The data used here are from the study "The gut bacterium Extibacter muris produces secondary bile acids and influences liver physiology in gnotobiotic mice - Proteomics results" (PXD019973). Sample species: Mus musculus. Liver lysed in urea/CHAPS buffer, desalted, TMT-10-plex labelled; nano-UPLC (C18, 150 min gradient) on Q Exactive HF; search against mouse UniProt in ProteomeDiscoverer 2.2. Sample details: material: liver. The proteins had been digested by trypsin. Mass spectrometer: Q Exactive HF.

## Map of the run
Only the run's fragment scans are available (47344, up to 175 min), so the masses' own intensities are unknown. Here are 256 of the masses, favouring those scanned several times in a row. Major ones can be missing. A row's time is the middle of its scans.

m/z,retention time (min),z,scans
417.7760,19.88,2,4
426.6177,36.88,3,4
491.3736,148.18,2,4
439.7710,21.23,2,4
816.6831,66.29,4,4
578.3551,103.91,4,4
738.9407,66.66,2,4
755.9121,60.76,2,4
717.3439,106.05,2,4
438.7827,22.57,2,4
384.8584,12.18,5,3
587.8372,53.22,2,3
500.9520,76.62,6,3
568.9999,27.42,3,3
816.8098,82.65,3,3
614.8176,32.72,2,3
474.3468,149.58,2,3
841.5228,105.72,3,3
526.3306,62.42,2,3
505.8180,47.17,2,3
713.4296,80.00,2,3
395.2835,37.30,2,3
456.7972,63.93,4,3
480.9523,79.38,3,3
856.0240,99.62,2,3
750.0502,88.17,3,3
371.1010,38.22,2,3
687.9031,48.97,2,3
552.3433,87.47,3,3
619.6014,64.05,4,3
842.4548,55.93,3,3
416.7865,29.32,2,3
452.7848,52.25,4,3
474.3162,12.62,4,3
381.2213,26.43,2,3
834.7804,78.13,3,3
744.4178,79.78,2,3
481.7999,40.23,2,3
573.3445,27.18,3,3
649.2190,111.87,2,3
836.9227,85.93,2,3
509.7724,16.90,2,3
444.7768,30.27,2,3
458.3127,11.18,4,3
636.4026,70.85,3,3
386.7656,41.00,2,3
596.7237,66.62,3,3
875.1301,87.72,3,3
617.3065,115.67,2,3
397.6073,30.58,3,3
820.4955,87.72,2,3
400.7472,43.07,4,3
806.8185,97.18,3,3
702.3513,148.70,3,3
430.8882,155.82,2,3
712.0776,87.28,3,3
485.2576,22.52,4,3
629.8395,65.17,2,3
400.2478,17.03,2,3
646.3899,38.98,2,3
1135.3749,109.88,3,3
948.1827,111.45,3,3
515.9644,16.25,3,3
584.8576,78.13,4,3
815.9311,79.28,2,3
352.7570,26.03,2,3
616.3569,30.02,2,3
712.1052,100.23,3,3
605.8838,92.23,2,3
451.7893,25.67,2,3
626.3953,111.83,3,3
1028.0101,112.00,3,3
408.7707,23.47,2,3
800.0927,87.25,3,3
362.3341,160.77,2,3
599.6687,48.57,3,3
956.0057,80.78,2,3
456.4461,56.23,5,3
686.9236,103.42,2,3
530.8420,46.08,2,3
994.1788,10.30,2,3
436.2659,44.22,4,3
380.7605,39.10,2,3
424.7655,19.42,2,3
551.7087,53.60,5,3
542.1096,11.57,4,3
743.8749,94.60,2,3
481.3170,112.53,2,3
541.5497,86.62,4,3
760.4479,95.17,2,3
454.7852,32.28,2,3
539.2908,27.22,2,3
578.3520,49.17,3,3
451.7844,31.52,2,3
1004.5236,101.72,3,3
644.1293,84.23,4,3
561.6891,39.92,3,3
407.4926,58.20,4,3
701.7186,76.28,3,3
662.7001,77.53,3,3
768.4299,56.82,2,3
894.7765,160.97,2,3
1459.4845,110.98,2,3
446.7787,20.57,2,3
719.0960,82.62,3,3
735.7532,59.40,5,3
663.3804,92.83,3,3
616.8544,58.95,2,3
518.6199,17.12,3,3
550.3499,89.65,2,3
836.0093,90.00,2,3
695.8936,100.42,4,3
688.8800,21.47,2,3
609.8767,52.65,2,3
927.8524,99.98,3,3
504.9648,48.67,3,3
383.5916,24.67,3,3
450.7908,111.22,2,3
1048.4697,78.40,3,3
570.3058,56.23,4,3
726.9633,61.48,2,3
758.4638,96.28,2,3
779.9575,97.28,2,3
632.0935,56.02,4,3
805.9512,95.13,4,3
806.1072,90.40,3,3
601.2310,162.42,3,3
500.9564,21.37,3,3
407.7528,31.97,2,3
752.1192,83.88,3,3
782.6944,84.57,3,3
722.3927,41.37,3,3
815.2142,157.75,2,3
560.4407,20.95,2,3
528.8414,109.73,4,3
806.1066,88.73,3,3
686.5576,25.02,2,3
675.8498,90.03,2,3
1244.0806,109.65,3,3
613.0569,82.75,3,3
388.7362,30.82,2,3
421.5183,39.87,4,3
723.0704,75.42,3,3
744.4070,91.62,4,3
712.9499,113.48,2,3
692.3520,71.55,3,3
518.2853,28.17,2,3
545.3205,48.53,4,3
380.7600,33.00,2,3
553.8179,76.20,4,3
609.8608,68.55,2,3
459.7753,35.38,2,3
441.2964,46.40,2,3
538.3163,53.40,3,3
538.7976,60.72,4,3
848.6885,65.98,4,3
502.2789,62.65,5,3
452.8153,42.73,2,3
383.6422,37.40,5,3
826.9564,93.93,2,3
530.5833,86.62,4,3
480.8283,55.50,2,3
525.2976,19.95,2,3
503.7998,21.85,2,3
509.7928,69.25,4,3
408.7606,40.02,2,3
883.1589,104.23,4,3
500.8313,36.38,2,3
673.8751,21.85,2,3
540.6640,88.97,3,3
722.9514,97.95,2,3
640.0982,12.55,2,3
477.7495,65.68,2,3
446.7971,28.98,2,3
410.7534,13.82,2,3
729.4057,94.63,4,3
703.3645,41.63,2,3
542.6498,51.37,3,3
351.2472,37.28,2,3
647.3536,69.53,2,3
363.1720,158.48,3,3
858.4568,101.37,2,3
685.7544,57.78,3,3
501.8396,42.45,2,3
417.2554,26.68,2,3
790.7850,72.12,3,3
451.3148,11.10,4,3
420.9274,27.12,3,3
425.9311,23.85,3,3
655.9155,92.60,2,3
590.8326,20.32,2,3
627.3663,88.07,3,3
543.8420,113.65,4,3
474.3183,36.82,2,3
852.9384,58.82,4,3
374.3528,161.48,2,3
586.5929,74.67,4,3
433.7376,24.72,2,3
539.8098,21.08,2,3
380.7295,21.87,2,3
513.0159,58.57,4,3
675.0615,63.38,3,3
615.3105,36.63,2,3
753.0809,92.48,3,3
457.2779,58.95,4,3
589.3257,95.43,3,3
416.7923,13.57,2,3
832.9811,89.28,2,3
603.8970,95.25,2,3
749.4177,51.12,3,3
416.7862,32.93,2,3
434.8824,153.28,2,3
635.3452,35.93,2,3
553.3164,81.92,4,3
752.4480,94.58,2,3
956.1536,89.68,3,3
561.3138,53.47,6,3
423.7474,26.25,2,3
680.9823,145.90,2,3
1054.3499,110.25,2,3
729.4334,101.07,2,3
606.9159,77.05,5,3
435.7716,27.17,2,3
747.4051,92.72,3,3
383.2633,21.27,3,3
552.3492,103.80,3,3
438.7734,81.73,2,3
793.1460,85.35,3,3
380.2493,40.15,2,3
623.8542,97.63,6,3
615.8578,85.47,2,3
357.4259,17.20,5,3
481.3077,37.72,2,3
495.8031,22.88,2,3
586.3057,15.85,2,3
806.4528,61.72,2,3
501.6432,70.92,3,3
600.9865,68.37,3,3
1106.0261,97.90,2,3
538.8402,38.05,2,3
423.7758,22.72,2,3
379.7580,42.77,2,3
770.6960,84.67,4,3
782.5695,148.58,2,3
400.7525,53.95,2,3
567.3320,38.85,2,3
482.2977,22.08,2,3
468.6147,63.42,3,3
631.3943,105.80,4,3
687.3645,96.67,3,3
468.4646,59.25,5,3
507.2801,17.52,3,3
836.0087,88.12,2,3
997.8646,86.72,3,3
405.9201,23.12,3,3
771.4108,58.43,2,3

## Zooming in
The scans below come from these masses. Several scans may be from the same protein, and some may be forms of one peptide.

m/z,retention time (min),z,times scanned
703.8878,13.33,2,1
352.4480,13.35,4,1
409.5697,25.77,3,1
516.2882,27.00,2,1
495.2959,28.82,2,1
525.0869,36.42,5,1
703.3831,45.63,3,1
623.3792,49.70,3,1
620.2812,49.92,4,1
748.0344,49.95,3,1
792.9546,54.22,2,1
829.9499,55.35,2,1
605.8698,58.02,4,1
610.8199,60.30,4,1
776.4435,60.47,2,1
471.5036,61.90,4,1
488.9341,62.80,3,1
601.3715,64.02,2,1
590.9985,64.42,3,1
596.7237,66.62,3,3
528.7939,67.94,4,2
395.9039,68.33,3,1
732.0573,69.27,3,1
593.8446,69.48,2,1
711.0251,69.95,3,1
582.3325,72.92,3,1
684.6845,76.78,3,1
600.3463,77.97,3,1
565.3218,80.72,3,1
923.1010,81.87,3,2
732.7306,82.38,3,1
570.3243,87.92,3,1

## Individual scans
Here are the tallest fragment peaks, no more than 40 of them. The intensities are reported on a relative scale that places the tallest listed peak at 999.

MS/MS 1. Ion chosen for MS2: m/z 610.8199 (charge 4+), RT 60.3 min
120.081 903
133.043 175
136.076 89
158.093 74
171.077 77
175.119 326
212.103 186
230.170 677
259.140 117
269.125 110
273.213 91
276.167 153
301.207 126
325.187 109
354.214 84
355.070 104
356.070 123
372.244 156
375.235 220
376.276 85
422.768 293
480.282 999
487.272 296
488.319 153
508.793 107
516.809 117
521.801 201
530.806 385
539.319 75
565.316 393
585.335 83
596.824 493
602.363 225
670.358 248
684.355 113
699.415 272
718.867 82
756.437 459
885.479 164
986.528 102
Candidate: (tmt)-AADK(tmt)DTC(cam)FSTEGPNLVTR
Chance of being right: 0.99
Fragment assignments: 175.119 [y1]; 276.167 [y2]; 375.235 [y3]; 488.319 [y4]; 602.363 [y5]; 699.415 [y6]; 756.437 [y7]; 885.479 [y8]; 986.528 [y9]; 301.207 [b1]; 372.244 [b2]; 487.272 [b3]; 422.768 [b4^2+]; 480.282 [b5^2+]; 530.806 [b6^2+]; 684.355 [b8^2+]; 158.093 [y1-NH3]; 259.140 [y2-NH3]; 585.335 [y5-NH3]; 521.801 [b6-H2O^2+]; 718.867 [b9-H2O^2+]; 273.213 [a1]; 212.103 [int PN]; 269.125 [int GPN]; 325.187 [int PNL]; 120.081 [F immonium]; 133.043 [C(cam) immonium]; 230.170 [tag ion]

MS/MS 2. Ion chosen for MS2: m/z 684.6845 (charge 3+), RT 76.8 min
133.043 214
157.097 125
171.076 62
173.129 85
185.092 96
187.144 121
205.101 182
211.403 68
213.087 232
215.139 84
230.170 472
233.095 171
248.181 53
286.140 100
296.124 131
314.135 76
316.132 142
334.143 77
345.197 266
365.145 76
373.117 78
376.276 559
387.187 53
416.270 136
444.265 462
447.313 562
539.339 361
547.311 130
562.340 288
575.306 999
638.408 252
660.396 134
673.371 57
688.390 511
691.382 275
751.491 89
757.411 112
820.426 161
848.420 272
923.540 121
Candidate: (tmt)-DVMIC(cam)PDTSLEDAK(tmt)
Chance of being right: 0.99
Fragment assignments: 376.276 [y1]; 447.313 [y2]; 562.340 [y3]; 691.382 [y4]; 345.197 [b1]; 444.265 [b2]; 575.306 [b3]; 688.390 [b4]; 848.420 [b5]; 673.371 [y4-H2O]; 416.270 [a2]; 547.311 [a3]; 660.396 [a4]; 820.426 [a5]; 185.092 [int PD-CO]; 213.087 [int PD]; 296.124 [int PDT-H2O]; 314.135 [int PDT]; 373.117 [int C(cam)PD]; 133.043 [C(cam) immonium]; 230.170 [tag ion]

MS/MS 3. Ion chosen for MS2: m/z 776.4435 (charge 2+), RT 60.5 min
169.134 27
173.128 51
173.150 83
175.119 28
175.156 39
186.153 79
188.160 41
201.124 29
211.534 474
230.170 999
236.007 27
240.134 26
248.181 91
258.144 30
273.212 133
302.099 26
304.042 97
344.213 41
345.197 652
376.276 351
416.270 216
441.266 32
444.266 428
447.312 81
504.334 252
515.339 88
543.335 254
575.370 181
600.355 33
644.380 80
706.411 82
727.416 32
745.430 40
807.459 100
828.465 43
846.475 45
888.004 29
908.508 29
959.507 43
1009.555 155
Candidate: (tmt)-DVVTTTMAGAK(tmt)
Chance of being right: 0.99
Fragment assignments: 376.276 [y1]; 447.312 [y2]; 504.334 [y3]; 575.370 [y4]; 706.411 [y5]; 807.459 [y6]; 908.508 [y7]; 1009.555 [y8]; 345.197 [b1]; 444.266 [b2]; 543.335 [b3]; 644.380 [b4]; 745.430 [b5]; 846.475 [b6]; 727.416 [b5-H2O]; 828.465 [b6-H2O]; 959.507 [b7-H2O]; 416.270 [a2]; 515.339 [a3]; 173.128 [int VT-CO]; 201.124 [int VT]; 230.170 [tag ion]

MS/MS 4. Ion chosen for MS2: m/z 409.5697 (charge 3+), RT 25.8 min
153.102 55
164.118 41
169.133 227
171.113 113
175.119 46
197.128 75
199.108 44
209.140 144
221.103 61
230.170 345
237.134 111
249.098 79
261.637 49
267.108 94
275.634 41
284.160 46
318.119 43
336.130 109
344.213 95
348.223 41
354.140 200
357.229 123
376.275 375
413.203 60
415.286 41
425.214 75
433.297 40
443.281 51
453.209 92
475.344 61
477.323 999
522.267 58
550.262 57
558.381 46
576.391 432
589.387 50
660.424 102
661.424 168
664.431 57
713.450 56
Candidate: TPVSEHVTK(tmt)
Chance of being right: 0.99
Fragment assignments: 376.275 [y1]; 477.323 [y2]; 576.391 [y3]; 713.450 [y4]; 357.229 [y4^2+]; 199.108 [b2]; 558.381 [y3-H2O]; 348.223 [y4-H2O^2+]; 171.113 [a2]; 169.133 [int PV-CO]; 197.128 [int PV]; 209.140 [int HV-CO]; 237.134 [int HV]; 249.098 [int EH-H2O]; 267.108 [int EH]; 284.160 [int PVS]; 336.130 [int SEH-H2O]; 354.140 [int SEH]; 413.203 [int PVSE]; 453.209 [int VSEH]; 550.262 [int PVSEH]; 230.170 [tag ion]

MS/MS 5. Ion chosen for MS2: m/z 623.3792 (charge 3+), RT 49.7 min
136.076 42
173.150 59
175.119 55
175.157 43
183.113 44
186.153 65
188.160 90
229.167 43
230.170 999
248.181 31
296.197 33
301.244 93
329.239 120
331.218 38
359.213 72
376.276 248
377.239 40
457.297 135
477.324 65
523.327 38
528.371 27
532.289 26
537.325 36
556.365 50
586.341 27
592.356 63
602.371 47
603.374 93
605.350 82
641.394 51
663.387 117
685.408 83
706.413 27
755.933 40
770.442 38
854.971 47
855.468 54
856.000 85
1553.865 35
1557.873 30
Candidate: (tmt)-VQVEYK(tmt)GETK(tmt)
Chance of being right: 0.90
Fragment assignments: 376.276 [y1]; 477.324 [y2]; 663.387 [y4]; 592.356 [y6^2+]; 706.413 [y8^2+]; 770.442 [y9^2+]; 329.239 [b1]; 457.297 [b2]; 556.365 [b3]; 685.408 [b4]; 603.374 [b6^2+]; 301.244 [a1]; 528.371 [a3]; 136.076 [Y immonium]; 230.170 [tag ion]

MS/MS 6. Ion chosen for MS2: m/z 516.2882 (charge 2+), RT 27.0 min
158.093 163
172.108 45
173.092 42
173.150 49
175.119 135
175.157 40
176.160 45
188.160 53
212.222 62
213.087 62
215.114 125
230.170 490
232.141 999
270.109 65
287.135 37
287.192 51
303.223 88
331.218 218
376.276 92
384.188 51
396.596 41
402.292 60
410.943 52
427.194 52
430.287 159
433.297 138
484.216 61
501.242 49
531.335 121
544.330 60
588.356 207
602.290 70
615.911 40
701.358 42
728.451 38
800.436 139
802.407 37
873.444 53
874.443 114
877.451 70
Candidate: (tmt)-TVTGPDGR
Chance of being right: 0.99
Fragment assignments: 175.119 [y1]; 232.141 [y2]; 501.242 [y5]; 602.290 [y6]; 701.358 [y7]; 331.218 [b1]; 430.287 [b2]; 531.335 [b3]; 588.356 [b4]; 800.436 [b6]; 158.093 [y1-NH3]; 215.114 [y2-NH3]; 427.194 [y4-NH3]; 484.216 [y5-NH3]; 303.223 [a1]; 402.292 [a2]; 213.087 [int PD]; 270.109 [int GPD]; 230.170 [tag ion]

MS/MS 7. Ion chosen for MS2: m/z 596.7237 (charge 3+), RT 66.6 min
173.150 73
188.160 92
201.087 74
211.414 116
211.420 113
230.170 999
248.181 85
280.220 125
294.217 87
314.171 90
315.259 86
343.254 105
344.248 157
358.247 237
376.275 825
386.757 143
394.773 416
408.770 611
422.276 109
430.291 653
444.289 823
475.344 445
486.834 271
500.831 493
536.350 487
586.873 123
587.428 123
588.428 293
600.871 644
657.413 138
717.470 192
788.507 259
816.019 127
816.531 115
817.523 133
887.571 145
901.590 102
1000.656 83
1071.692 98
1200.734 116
Candidate: (tmt)-K(tmt)QTALAELVK(tmt)
Chance of being right: 0.99
Fragment assignments: 376.275 [y1]; 475.344 [y2]; 588.428 [y3]; 717.470 [y4]; 788.507 [y5]; 901.590 [y6]; 587.428 [b1]; 294.217 [b1^2+]; 358.247 [b2^2+]; 816.531 [b3]; 408.770 [b3^2+]; 887.571 [b4]; 444.289 [b4^2+]; 1000.656 [b5]; 500.831 [b5^2+]; 1071.692 [b6]; 536.350 [b6^2+]; 1200.734 [b7]; 600.871 [b7^2+]; 657.413 [b8^2+]; 201.087 [int AE]; 314.171 [int LAE]; 230.170 [tag ion]

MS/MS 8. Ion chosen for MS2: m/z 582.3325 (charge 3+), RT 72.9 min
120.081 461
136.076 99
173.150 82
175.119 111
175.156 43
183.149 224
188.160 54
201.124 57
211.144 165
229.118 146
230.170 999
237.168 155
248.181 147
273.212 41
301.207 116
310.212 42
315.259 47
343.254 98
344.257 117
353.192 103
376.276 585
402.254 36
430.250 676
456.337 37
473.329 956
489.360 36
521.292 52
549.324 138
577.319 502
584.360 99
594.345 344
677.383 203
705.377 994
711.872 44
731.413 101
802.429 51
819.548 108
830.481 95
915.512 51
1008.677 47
Candidate: (tmt)-AEFQPLVEEPK(tmt)
Chance of being right: 0.99
Fragment assignments: 376.276 [y1]; 473.329 [y2]; 237.168 [y2^2+]; 731.413 [y4]; 830.481 [y5]; 301.207 [b1]; 430.250 [b2]; 577.319 [b3]; 705.377 [b4]; 802.429 [b5]; 915.512 [b6]; 584.360 [y3-H2O]; 273.212 [a1]; 402.254 [a2]; 549.324 [a3]; 677.383 [a4]; 183.149 [int PL-CO]; 201.124 [int VE-CO]; 211.144 [int PL]; 229.118 [int VE]; 310.212 [int PLV]; 120.081 [F immonium]; 230.170 [tag ion]

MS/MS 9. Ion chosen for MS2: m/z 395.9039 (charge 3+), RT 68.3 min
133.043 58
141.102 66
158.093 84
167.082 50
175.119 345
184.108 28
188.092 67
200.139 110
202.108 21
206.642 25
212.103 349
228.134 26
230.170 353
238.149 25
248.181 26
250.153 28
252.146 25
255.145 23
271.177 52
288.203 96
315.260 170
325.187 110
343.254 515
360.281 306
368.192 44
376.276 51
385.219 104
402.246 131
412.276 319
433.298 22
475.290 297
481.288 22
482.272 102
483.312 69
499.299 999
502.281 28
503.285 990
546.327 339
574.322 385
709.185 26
Candidate: (tmt)-LC(cam)AIPNLR
Chance of being right: 0.99
Fragment assignments: 175.119 [y1]; 288.203 [y2]; 402.246 [y3]; 499.299 [y4]; 250.153 [y4^2+]; 343.254 [b1]; 503.285 [b2]; 574.322 [b3]; 158.093 [y1-NH3]; 271.177 [y2-NH3]; 385.219 [y3-NH3]; 481.288 [y4-H2O]; 482.272 [y4-NH3]; 315.260 [a1]; 475.290 [a2]; 546.327 [a3]; 184.108 [int PN-CO]; 200.139 [int NL-CO]; 212.103 [int PN]; 228.134 [int NL]; 325.187 [int IPN]; 133.043 [C(cam) immonium]; 230.170 [tag ion]

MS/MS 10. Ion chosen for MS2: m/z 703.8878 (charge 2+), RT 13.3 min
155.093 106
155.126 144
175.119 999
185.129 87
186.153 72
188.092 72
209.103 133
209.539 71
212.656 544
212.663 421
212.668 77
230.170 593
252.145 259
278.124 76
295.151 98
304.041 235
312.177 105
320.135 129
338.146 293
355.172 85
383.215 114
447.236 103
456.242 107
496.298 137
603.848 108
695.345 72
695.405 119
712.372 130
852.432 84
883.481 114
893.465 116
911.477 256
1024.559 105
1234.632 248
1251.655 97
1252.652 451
Candidate: EAHK(tmt)SEIAHR
Chance of being right: 0.99
Fragment assignments: 175.119 [y1]; 312.177 [y2]; 383.215 [y3]; 496.298 [y4]; 712.372 [y6]; 603.848 [y8^2+]; 338.146 [b3]; 695.405 [b4]; 911.477 [b6]; 456.242 [b6^2+]; 1024.559 [b7]; 295.151 [y2-NH3]; 695.345 [y6-NH3]; 320.135 [b3-H2O]; 893.465 [b6-H2O]; 447.236 [b6-H2O^2+]; 883.481 [a6]; 185.129 [int IA]; 209.103 [int AH]; 230.170 [tag ion]

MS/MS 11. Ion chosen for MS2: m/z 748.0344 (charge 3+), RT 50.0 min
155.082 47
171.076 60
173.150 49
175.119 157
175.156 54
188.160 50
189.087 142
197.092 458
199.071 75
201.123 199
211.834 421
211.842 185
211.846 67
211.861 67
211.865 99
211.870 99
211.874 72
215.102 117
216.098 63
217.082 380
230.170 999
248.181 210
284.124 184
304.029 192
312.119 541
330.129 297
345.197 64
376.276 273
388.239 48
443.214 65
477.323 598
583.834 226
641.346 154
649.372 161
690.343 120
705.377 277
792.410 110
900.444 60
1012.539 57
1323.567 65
Candidate: (ac)-ATDISESSGADC(cam)K(tmt)GDTK(tmt)
Chance of being right: 0.99
Fragment assignments: 376.276 [y1]; 477.323 [y2]; 649.372 [y4]; 583.834 [y6^2+]; 641.346 [y7^2+]; 705.377 [y9^2+]; 792.410 [y11^2+]; 900.444 [y13^2+]; 215.102 [b2]; 330.129 [b3]; 443.214 [b4]; 197.092 [b2-H2O]; 312.119 [b3-H2O]; 189.087 [int TD-CO]; 199.071 [int TD-H2O]; 201.123 [int IS]; 216.098 [int SGA]; 217.082 [int TD]; 690.343 [int DC(cam)K(tmt)G]; 230.170 [tag ion]

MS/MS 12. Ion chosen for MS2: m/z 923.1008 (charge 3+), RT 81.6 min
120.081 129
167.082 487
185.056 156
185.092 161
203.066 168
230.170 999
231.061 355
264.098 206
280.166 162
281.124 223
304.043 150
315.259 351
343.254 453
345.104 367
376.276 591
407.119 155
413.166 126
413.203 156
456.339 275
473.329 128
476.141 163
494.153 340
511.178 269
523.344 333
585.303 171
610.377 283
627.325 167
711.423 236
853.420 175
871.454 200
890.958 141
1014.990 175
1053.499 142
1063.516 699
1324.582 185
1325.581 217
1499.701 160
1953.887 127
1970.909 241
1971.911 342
Candidate: DDNPSLPPFERPEAEAMC(cam)TSFK(tmt)
Chance of being right: 0.90
Fragment assignments: 376.276 [y1]; 523.344 [y2]; 610.377 [y3]; 711.423 [y4]; 871.454 [y5]; 1499.701 [y11]; 1014.990 [y15^2+]; 1063.516 [y16^2+]; 231.061 [b2]; 345.104 [b3]; 511.178 [b5-H2O]; 203.066 [a2]; 627.325 [int PPFER]; 120.081 [F immonium]; 230.170 [tag ion]

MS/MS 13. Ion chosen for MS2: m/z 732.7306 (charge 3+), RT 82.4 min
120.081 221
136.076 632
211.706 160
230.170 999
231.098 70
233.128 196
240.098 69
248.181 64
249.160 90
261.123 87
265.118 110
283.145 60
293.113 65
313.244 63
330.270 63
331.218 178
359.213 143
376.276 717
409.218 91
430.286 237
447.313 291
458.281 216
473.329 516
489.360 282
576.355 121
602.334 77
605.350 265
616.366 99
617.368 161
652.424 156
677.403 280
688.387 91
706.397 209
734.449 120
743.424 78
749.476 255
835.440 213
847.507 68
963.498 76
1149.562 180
Candidate: (tmt)-EVFTEQADLSGITEAK(tmt)
Chance of being right: 0.99
Fragment assignments: 376.276 [y1]; 447.313 [y2]; 576.355 [y3]; 677.403 [y4]; 847.507 [y6]; 359.213 [b1]; 458.281 [b2]; 605.350 [b3]; 706.397 [b4]; 835.440 [b5]; 963.498 [b6]; 1149.562 [b8]; 688.387 [b4-H2O]; 331.218 [a1]; 430.286 [a2]; 231.098 [int TE]; 120.081 [F immonium]; 230.170 [tag ion]

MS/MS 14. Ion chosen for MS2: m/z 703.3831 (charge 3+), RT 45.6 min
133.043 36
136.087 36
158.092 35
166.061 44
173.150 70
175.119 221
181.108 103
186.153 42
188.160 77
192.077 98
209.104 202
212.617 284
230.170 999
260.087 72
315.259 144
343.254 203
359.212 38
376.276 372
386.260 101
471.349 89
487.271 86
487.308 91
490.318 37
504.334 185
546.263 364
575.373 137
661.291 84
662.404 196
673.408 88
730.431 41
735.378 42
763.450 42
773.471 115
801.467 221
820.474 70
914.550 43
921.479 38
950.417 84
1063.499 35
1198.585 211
Candidate: LK(tmt)SDGALVDC(cam)GTSAQK(tmt)
Chance of being right: 0.99
Fragment assignments: 376.276 [y1]; 504.334 [y2]; 575.373 [y3]; 662.404 [y4]; 763.450 [y5]; 820.474 [y6]; 471.349 [b2]; 673.408 [b4]; 730.431 [b5]; 801.467 [b6]; 914.550 [b7]; 487.308 [y2-NH3]; 773.471 [a6]; 260.087 [int SDG]; 133.043 [C(cam) immonium]; 230.170 [tag ion]

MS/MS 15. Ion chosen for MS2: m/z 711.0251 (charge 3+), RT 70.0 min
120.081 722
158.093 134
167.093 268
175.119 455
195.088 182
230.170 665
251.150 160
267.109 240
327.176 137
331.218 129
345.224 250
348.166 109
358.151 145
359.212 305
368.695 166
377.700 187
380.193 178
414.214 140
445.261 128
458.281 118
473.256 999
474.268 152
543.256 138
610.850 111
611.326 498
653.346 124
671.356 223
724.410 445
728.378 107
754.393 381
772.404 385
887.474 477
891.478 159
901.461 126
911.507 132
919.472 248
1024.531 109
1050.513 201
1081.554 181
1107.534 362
Candidate: (tmt)-ENPTTFMGHYLHEVAR
Chance of being right: 0.99
Fragment assignments: 175.119 [y1]; 345.224 [y3]; 474.268 [y4]; 611.326 [y5]; 724.410 [y6]; 887.474 [y7]; 1024.531 [y8]; 1081.554 [y9]; 359.212 [b1]; 473.256 [b2]; 671.356 [b4]; 772.404 [b5]; 919.472 [b6]; 1050.513 [b7]; 1107.534 [b8]; 158.093 [y1-NH3]; 653.346 [b4-H2O]; 754.393 [b5-H2O]; 901.461 [b6-H2O]; 331.218 [a1]; 445.261 [a2]; 891.478 [a6]; 167.093 [int GH-CO]; 195.088 [int GH]; 251.150 [int LH]; 267.109 [int HE]; 358.151 [int GHY]; 380.193 [int LHE]; 414.214 [int HYL]; 543.256 [int YLHE]; 120.081 [F immonium]; 230.170 [tag ion]

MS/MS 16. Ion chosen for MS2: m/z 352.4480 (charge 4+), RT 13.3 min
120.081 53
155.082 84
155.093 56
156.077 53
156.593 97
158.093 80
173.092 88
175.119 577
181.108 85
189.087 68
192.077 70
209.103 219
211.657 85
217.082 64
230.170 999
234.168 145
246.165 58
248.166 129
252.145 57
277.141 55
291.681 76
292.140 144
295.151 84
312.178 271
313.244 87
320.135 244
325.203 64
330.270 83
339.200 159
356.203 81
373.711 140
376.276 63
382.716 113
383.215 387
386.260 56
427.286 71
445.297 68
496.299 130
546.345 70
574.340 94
The same neutral mass as scan 10, at another charge and at about the same time. Recurring here: that scan's y1, y2, y3 and y4.
Candidate: EAHK(tmt)SEIAHR
Chance of being right: 0.80
Fragment assignments: 175.119 [y1]; 312.178 [y2]; 156.593 [y2^2+]; 383.215 [y3]; 496.299 [y4]; 158.093 [y1-NH3]; 295.151 [y2-NH3]; 320.135 [b3-H2O]; 339.200 [b4-H2O^2+]; 382.716 [b5-H2O^2+]; 173.092 [a2]; 574.340 [int K(tmt)SE]; 230.170 [tag ion]

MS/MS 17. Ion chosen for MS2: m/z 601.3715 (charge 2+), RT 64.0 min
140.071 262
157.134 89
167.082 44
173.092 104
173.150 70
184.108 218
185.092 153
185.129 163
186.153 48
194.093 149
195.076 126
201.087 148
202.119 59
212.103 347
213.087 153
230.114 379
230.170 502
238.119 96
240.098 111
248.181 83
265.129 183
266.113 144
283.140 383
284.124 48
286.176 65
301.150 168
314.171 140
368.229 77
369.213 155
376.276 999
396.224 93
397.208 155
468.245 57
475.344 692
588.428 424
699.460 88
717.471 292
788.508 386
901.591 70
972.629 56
Compared with scan 7, this peptide measures about 586.42 Da lighter. Recurring here: scan 7's y1, y2, y3, y4, y5 and y6. Shifted by that mass: that scan's b3 to 230.114 (b2 here), b4 to 301.150 (b3 here).
Candidate: QTALAELVK(tmt)
Chance of being right: 0.99
Fragment assignments: 376.276 [y1]; 475.344 [y2]; 588.428 [y3]; 717.471 [y4]; 788.508 [y5]; 901.591 [y6]; 972.629 [y7]; 230.114 [b2]; 301.150 [b3]; 699.460 [y4-H2O]; 212.103 [b2-H2O]; 213.087 [b2-NH3]; 283.140 [b3-H2O]; 284.124 [b3-NH3]; 396.224 [b4-H2O]; 397.208 [b4-NH3]; 468.245 [b5-NH3]; 202.119 [a2]; 157.134 [int AL-CO]; 173.092 [int TA]; 185.129 [int AL]; 201.087 [int AE]; 286.176 [int TAL]; 314.171 [int LAE]; 230.170 [tag ion]

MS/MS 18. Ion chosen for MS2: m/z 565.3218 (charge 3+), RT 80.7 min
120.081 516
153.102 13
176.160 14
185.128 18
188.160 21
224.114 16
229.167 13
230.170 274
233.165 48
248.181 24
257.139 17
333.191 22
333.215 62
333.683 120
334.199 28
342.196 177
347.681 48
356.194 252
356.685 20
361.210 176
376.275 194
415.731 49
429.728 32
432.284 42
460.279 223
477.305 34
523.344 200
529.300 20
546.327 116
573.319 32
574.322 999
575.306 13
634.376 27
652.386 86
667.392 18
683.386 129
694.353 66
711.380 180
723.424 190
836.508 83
Candidate: (tmt)-MVNHFIAEFK(tmt)
Chance of being right: 0.99
Fragment assignments: 376.275 [y1]; 523.344 [y2]; 652.386 [y3]; 723.424 [y4]; 836.508 [y5]; 361.210 [b1]; 460.279 [b2]; 574.322 [b3]; 711.380 [b4]; 356.194 [b4^2+]; 429.728 [b5^2+]; 634.376 [y3-H2O]; 694.353 [b4-NH3]; 347.681 [b4-NH3^2+]; 333.215 [a1]; 432.284 [a2]; 546.327 [a3]; 683.386 [a4]; 185.128 [int IA]; 120.081 [F immonium]; 230.170 [tag ion]

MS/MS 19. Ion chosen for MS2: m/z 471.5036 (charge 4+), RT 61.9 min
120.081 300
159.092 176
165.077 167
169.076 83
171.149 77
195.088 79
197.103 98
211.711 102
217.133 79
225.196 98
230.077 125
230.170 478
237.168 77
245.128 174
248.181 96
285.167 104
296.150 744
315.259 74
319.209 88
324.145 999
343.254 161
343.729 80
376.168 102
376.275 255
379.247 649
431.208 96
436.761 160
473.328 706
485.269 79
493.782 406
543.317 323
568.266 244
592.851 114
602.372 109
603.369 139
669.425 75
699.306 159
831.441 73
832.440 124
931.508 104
Candidate: HWPFMVVNDAGRPK(tmt)
Chance of being right: 0.99
Fragment assignments: 376.275 [y1]; 473.328 [y2]; 237.168 [y2^2+]; 343.729 [y4^2+]; 379.247 [y5^2+]; 436.761 [y6^2+]; 493.782 [y7^2+]; 543.317 [y8^2+]; 592.851 [y9^2+]; 324.145 [b2]; 568.266 [b4]; 699.306 [b5]; 669.425 [y4-NH3]; 485.269 [y7-NH3^2+]; 296.150 [a2]; 217.133 [int PF-CO]; 230.077 [int ND]; 245.128 [int PF]; 285.167 [int AGR]; 376.168 [int PFM]; 431.208 [int WPF]; 120.081 [F immonium]; 159.092 [W immonium]; 230.170 [tag ion]

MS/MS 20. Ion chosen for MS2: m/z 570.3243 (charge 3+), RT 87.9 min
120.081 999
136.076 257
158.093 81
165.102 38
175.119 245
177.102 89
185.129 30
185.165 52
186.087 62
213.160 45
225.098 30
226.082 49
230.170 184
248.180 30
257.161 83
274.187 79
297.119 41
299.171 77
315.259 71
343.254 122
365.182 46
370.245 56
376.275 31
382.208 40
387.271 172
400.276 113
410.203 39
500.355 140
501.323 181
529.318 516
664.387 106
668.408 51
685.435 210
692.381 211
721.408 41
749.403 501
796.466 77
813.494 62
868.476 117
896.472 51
Candidate: (tmt)-LGEYGFQNAILVR
Chance of being right: 0.95
Fragment assignments: 175.119 [y1]; 274.187 [y2]; 387.271 [y3]; 500.355 [y4]; 685.435 [y6]; 813.494 [y7]; 343.254 [b1]; 400.276 [b2]; 529.318 [b3]; 692.381 [b4]; 749.403 [b5]; 896.472 [b6]; 158.093 [y1-NH3]; 257.161 [y2-NH3]; 370.245 [y3-NH3]; 668.408 [y6-NH3]; 796.466 [y7-NH3]; 315.259 [a1]; 501.323 [a3]; 664.387 [a4]; 721.408 [a5]; 868.476 [a6]; 185.129 [int AI]; 185.165 [int LV-CO]; 186.087 [int NA]; 213.160 [int LV]; 299.171 [int NAI]; 120.081 [F immonium]; 136.076 [Y immonium]; 230.170 [tag ion]

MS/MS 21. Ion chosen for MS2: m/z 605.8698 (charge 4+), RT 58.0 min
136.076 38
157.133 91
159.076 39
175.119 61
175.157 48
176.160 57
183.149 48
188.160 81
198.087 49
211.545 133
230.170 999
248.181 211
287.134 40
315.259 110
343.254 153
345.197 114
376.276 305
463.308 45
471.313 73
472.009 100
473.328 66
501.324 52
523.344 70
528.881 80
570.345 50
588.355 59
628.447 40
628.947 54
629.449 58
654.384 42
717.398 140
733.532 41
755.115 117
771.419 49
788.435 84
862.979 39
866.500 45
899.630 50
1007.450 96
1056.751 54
Candidate: (tmt)-LQTC(cam)C(cam)DK(tmt)PLLK(tmt)K(tmt)
Chance of being right: 0.99
Fragment assignments: 376.276 [y1]; 733.532 [y2]; 1056.751 [y5]; 528.881 [y5^2+]; 472.009 [y6^3+]; 343.254 [b1]; 471.313 [b2]; 1007.450 [b6]; 315.259 [a1]; 570.345 [int DK(tmt)P]; 230.170 [tag ion]

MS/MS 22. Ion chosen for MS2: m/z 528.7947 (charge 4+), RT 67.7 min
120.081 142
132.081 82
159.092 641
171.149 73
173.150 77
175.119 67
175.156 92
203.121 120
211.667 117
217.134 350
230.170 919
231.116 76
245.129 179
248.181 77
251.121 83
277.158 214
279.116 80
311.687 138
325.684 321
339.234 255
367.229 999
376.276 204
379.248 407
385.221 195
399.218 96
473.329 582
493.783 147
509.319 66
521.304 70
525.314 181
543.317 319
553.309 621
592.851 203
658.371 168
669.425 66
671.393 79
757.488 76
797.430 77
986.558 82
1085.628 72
Relative to scan 19, the neutral mass is about 229.16 Da heavier. The peaks in common include that scan's y1, y2, y5^2+, y7^2+, y8^2+ and y9^2+. Moved by the same mass: scan 19's b2 to 553.309, b4 to 797.430.
Candidate: (tmt)-HWPFMVVNDAGRPK(tmt)
Chance of being right: 0.99
Fragment assignments: 376.276 [y1]; 473.329 [y2]; 757.488 [y5]; 379.248 [y5^2+]; 986.558 [y7]; 493.783 [y7^2+]; 1085.628 [y8]; 543.317 [y8^2+]; 592.851 [y9^2+]; 658.371 [y10^2+]; 367.229 [b1]; 553.309 [b2]; 277.158 [b2^2+]; 325.684 [b3^2+]; 797.430 [b4]; 399.218 [b4^2+]; 669.425 [y4-NH3]; 339.234 [a1]; 525.314 [a2]; 203.121 [int MV-CO]; 217.134 [int PF-CO]; 231.116 [int MV]; 245.129 [int PF]; 251.121 [int FM-CO]; 279.116 [int FM]; 120.081 [F immonium]; 159.092 [W immonium]; 230.170 [tag ion]

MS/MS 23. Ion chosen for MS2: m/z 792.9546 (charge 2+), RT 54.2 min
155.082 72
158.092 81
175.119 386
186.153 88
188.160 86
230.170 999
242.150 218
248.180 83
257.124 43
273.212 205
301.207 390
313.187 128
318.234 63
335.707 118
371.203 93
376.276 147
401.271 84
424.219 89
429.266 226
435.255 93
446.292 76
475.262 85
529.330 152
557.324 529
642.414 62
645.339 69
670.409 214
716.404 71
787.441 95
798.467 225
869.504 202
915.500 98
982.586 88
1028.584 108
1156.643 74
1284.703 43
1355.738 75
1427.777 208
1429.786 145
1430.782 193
Candidate: (tmt)-AQQIQALQSNVR
Chance of being right: 0.99
Fragment assignments: 175.119 [y1]; 475.262 [y4]; 716.404 [y6]; 787.441 [y7]; 915.500 [y8]; 1028.584 [y9]; 1156.643 [y10]; 1284.703 [y11]; 301.207 [b1]; 429.266 [b2]; 557.324 [b3]; 670.409 [b4]; 798.467 [b5]; 869.504 [b6]; 982.586 [b7]; 158.092 [y1-NH3]; 371.203 [y3-NH3]; 273.212 [a1]; 401.271 [a2]; 529.330 [a3]; 642.414 [a4]; 242.150 [int QI]; 257.124 [int QQ]; 313.187 [int IQA]; 230.170 [tag ion]

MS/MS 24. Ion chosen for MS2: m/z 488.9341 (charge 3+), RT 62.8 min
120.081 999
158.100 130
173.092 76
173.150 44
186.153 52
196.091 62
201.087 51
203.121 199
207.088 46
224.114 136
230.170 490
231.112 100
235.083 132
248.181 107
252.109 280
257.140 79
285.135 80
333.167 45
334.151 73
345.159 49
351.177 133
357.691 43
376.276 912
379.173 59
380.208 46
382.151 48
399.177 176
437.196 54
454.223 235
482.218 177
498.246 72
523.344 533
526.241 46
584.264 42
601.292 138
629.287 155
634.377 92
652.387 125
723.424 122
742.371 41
Relative to scan 18, this peptide measures about 229.16 Da lighter. Shared peaks include that scan's y1, y2, y3 and y4. Moved by the same mass: scan 18's b3 to 345.159, b4 to 482.218.
Candidate: MVNHFIAEFK(tmt)
Chance of being right: 0.99
Fragment assignments: 376.276 [y1]; 523.344 [y2]; 652.387 [y3]; 723.424 [y4]; 345.159 [b3]; 482.218 [b4]; 629.287 [b5]; 742.371 [b6]; 634.377 [y3-H2O]; 203.121 [a2]; 454.223 [a4]; 601.292 [a5]; 173.092 [int AE-CO]; 201.087 [int AE]; 224.114 [int NH-CO]; 252.109 [int NH]; 257.140 [int HF-CO]; 285.135 [int HF]; 351.177 [int VNH]; 399.177 [int NHF]; 498.246 [int VNHF]; 120.081 [F immonium]; 230.170 [tag ion]

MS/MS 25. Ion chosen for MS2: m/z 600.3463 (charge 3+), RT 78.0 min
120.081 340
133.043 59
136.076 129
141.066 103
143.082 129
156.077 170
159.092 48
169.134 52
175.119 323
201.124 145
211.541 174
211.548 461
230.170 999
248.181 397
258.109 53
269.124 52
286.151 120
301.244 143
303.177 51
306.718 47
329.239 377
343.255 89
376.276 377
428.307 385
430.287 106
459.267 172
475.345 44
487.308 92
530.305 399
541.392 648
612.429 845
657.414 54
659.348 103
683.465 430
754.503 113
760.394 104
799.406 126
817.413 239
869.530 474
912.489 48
Candidate: (tmt)-VVLAAADLGTEAGVQR
Chance of being right: 0.99
Fragment assignments: 175.119 [y1]; 303.177 [y2]; 459.267 [y4]; 530.305 [y5]; 659.348 [y6]; 760.394 [y7]; 817.413 [y8]; 329.239 [b1]; 428.307 [b2]; 541.392 [b3]; 612.429 [b4]; 683.465 [b5]; 754.503 [b6]; 869.530 [b7]; 286.151 [y2-NH3]; 799.406 [y8-H2O]; 912.489 [y9-H2O]; 301.244 [a1]; 143.082 [int AA]; 258.109 [int AAD]; 230.170 [tag ion]

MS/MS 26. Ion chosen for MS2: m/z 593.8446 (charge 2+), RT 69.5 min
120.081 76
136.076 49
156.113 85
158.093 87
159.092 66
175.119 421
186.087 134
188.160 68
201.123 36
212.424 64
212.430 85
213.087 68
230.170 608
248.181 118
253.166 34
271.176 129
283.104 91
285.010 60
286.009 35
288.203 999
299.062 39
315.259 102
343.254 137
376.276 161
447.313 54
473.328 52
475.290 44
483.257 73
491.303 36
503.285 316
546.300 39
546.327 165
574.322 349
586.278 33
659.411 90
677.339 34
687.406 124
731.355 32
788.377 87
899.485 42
Compared with scan 9, the neutral mass is about 0.98 Da heavier. Recurring here: scan 9's b1, b2, b3, y1 and y2.
Candidate: (tmt)-LC(cam)AIPN(deam)LR
Chance of being right: 0.99
Fragment assignments: 175.119 [y1]; 288.203 [y2]; 343.254 [b1]; 503.285 [b2]; 574.322 [b3]; 687.406 [b4]; 899.485 [b6]; 158.093 [y1-NH3]; 271.176 [y2-NH3]; 483.257 [y4-NH3]; 315.259 [a1]; 475.290 [a2]; 546.327 [a3]; 659.411 [a4]; 213.087 [int PN(deam)]; 230.170 [tag ion]

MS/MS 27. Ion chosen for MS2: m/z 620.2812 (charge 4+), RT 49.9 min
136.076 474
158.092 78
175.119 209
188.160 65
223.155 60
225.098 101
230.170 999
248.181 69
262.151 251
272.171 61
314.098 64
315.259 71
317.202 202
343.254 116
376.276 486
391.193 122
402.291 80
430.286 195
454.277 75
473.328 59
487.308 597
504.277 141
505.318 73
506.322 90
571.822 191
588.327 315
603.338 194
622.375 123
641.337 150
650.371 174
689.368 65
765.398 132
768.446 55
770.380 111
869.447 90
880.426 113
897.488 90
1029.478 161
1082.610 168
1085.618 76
Candidate: (tmt)-SIGYDDTDESHC(cam)VEHIESR
Chance of being right: 0.99
Fragment assignments: 175.119 [y1]; 262.151 [y2]; 391.193 [y3]; 504.277 [y4]; 641.337 [y5]; 770.380 [y6]; 869.447 [y7]; 1029.478 [y8]; 317.202 [b1]; 430.286 [b2]; 487.308 [b3]; 650.371 [b4]; 765.398 [b5]; 880.426 [b6]; 158.092 [y1-NH3]; 402.291 [a2]; 622.375 [a4]; 225.098 [int SH]; 136.076 [Y immonium]; 230.170 [tag ion]

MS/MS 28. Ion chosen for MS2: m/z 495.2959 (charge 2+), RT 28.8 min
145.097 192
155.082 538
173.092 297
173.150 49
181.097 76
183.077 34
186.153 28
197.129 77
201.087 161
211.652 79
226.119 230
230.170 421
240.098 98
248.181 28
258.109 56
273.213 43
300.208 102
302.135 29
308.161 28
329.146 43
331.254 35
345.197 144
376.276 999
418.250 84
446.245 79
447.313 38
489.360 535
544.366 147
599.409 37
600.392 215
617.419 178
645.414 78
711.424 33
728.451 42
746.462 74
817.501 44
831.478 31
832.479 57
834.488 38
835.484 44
Candidate: ATAEQLK(tmt)
Chance of being right: 0.99
Fragment assignments: 376.276 [y1]; 489.360 [y2]; 617.419 [y3]; 746.462 [y4]; 817.501 [y5]; 173.092 [b2]; 599.409 [y3-H2O]; 600.392 [y3-NH3]; 728.451 [y4-H2O]; 155.082 [b2-H2O]; 226.119 [b3-H2O]; 145.097 [a2]; 183.077 [int AE-H2O]; 201.087 [int AE]; 240.098 [int EQ-H2O]; 258.109 [int EQ]; 302.135 [int TAE]; 329.146 [int AEQ]; 230.170 [tag ion]

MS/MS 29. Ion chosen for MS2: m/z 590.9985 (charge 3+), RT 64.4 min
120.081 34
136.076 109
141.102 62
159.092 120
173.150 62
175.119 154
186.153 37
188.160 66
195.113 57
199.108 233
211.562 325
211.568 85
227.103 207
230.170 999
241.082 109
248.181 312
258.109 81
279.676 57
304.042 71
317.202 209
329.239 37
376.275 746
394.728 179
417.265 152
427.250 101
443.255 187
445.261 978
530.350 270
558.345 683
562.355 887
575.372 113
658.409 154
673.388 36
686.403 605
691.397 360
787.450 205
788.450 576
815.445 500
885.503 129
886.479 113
Candidate: (tmt)-SQLQEAPPEWK(tmt)
Chance of being right: 0.99
Fragment assignments: 376.275 [y1]; 562.355 [y2]; 691.397 [y3]; 788.450 [y4]; 394.728 [y4^2+]; 885.503 [y5]; 443.255 [y5^2+]; 317.202 [b1]; 445.261 [b2]; 558.345 [b3]; 686.403 [b4]; 815.445 [b5]; 886.479 [b6]; 673.388 [y3-H2O]; 427.250 [b2-H2O]; 417.265 [a2]; 530.350 [a3]; 658.409 [a4]; 787.450 [a5]; 195.113 [int PP]; 199.108 [int PE-CO]; 227.103 [int PE]; 258.109 [int QE]; 159.092 [W immonium]; 230.170 [tag ion]

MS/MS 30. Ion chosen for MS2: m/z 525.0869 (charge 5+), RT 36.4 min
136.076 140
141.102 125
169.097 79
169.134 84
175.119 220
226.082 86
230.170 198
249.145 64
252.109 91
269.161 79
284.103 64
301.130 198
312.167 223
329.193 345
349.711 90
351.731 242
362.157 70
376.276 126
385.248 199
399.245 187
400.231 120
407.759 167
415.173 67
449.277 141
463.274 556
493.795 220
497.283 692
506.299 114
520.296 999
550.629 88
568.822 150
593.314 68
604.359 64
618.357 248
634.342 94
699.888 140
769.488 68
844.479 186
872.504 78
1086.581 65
Candidate: (tmt)-RPAGSVQNPVYHNQPLHPAPGR
Chance of being right: 0.99
Fragment assignments: 175.119 [y1]; 329.193 [y3]; 400.231 [y4]; 497.283 [y5]; 249.145 [y5^2+]; 634.342 [y6]; 844.479 [y8]; 1086.581 [y10]; 349.711 [b5^2+]; 399.245 [b6^2+]; 463.274 [b7^2+]; 520.296 [b8^2+]; 568.822 [b9^2+]; 618.357 [b10^2+]; 699.888 [b11^2+]; 550.629 [b13^3+]; 593.314 [b14^3+]; 312.167 [y3-NH3]; 141.102 [int PA-CO]; 169.097 [int PA]; 252.109 [int HN]; 301.130 [int YH]; 415.173 [int YHN]; 136.076 [Y immonium]; 230.170 [tag ion]

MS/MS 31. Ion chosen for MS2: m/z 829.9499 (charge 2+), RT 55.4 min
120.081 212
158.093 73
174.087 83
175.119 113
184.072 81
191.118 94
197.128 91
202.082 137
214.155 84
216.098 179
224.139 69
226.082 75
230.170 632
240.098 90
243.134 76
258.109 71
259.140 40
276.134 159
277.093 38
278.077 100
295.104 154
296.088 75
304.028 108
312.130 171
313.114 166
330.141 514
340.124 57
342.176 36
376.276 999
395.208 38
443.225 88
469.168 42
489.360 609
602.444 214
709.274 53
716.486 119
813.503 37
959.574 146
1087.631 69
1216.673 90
Candidate: NSQLEQENNLLK(tmt)
Chance of being right: 0.99
Fragment assignments: 376.276 [y1]; 489.360 [y2]; 602.444 [y3]; 716.486 [y4]; 959.574 [y6]; 1087.631 [y7]; 1216.673 [y8]; 202.082 [b2]; 330.141 [b3]; 443.225 [b4]; 813.503 [y5-NH3]; 184.072 [b2-H2O]; 312.130 [b3-H2O]; 313.114 [b3-NH3]; 174.087 [a2]; 216.098 [int SQ]; 240.098 [int EQ-H2O]; 243.134 [int LE]; 258.109 [int EQ]; 342.176 [int NNL]; 230.170 [tag ion]

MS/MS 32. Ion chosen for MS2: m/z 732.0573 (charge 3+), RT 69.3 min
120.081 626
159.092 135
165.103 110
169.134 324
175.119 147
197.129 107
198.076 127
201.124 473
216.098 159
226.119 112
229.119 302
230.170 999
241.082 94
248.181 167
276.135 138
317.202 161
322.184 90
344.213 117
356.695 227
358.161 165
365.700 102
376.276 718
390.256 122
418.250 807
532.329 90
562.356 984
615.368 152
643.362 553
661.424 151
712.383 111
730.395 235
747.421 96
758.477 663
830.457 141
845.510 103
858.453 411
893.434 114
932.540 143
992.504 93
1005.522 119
Candidate: (tmt)-STPQSQFQESSPVWK(tmt)
Chance of being right: 0.99
Fragment assignments: 376.276 [y1]; 562.356 [y2]; 661.424 [y3]; 758.477 [y4]; 845.510 [y5]; 932.540 [y6]; 317.202 [b1]; 418.250 [b2]; 643.362 [b4]; 730.395 [b5]; 858.453 [b6]; 1005.522 [b7]; 712.383 [b5-H2O]; 390.256 [a2]; 615.368 [a4]; 830.457 [a6]; 169.134 [int PV-CO]; 197.129 [int PV]; 216.098 [int QS]; 226.119 [int PQ]; 276.135 [int QF]; 120.081 [F immonium]; 159.092 [W immonium]; 230.170 [tag ion]

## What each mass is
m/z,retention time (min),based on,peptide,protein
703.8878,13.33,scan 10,EAHK(tmt)SEIAHR,Alb
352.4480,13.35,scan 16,EAHK(tmt)SEIAHR (uncertain),"Alb, if the peptide is right"
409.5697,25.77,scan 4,TPVSEHVTK(tmt),Alb
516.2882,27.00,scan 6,(tmt)-TVTGPDGR,Fga
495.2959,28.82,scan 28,ATAEQLK(tmt),Alb
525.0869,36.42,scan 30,(tmt)-RPAGSVQNPVYHNQPLHPAPGR,Egfr
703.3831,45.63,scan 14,LK(tmt)SDGALVDC(cam)GTSAQK(tmt),Spr
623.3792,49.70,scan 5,(tmt)-VQVEYK(tmt)GETK(tmt),Hspa8
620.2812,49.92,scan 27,(tmt)-SIGYDDTDESHC(cam)VEHIESR,Plin2
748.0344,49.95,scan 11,(ac)-ATDISESSGADC(cam)K(tmt)GDTK(tmt),Denr
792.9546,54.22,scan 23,(tmt)-AQQIQALQSNVR,Fga
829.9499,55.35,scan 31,NSQLEQENNLLK(tmt),Tsc22d1
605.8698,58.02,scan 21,(tmt)-LQTC(cam)C(cam)DK(tmt)PLLK(tmt)K(tmt),Alb
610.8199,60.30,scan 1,(tmt)-AADK(tmt)DTC(cam)FSTEGPNLVTR,Alb
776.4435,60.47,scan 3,(tmt)-DVVTTTMAGAK(tmt),Plin2
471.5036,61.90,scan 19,HWPFMVVNDAGRPK(tmt),Hspa8
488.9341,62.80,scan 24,MVNHFIAEFK(tmt),Hspa8
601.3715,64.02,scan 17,QTALAELVK(tmt),Alb
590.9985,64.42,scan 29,(tmt)-SQLQEAPPEWK(tmt),Fga
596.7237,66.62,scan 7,(tmt)-K(tmt)QTALAELVK(tmt),Alb
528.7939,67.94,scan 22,(tmt)-HWPFMVVNDAGRPK(tmt),Hspa8
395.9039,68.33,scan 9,(tmt)-LC(cam)AIPNLR,Alb
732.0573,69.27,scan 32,(tmt)-STPQSQFQESSPVWK(tmt),Mcee
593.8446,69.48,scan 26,(tmt)-LC(cam)AIPN(deam)LR,Alb
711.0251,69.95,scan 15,(tmt)-ENPTTFMGHYLHEVAR,Alb
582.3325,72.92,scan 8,(tmt)-AEFQPLVEEPK(tmt),Alb
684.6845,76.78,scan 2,(tmt)-DVMIC(cam)PDTSLEDAK(tmt),Park7
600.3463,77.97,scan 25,(tmt)-VVLAAADLGTEAGVQR,Spr
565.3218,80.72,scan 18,(tmt)-MVNHFIAEFK(tmt),Hspa8
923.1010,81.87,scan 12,DDNPSLPPFERPEAEAMC(cam)TSFK(tmt),Alb
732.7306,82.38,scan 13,(tmt)-EVFTEQADLSGITEAK(tmt),Serpina3k
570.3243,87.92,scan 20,(tmt)-LGEYGFQNAILVR,Alb

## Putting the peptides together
- Scans 1, 4, 7, 8, 9, 10, 12, 15, 17, 20, 21, 26 and 28: 12 peptides of Albumin (Alb, P07724). These scans cover residues 25-34, 98-105, 131-168, 299-310, 399-409, 422-434, 491-499, 549-558, 563-569 and 585-602 of its 608 residues. Scan 16 may belong here too.
- Scans 3 and 27: 2 peptides of Perilipin-2 (Plin2, P43883). These scans cover residues 117-127 and 289-307 of its 425 residues.
- Scans 5, 18, 19, 22 and 24: 3 peptides of Heat shock cognate 71 kDa protein (Hspa8, P63017). These scans cover residues 89-112 and 237-246 of its 646 residues.
- Scans 6, 23 and 29: 3 peptides of Fibrinogen alpha chain (Fga, E9PV24). These scans cover residues 150-161, 240-250 and 415-422 of its 789 residues.
- Scans 14 and 25: 2 peptides of Sepiapterin reductase (Spr, Q64105). These scans cover residues 64-79 and 226-241 of its 261 residues.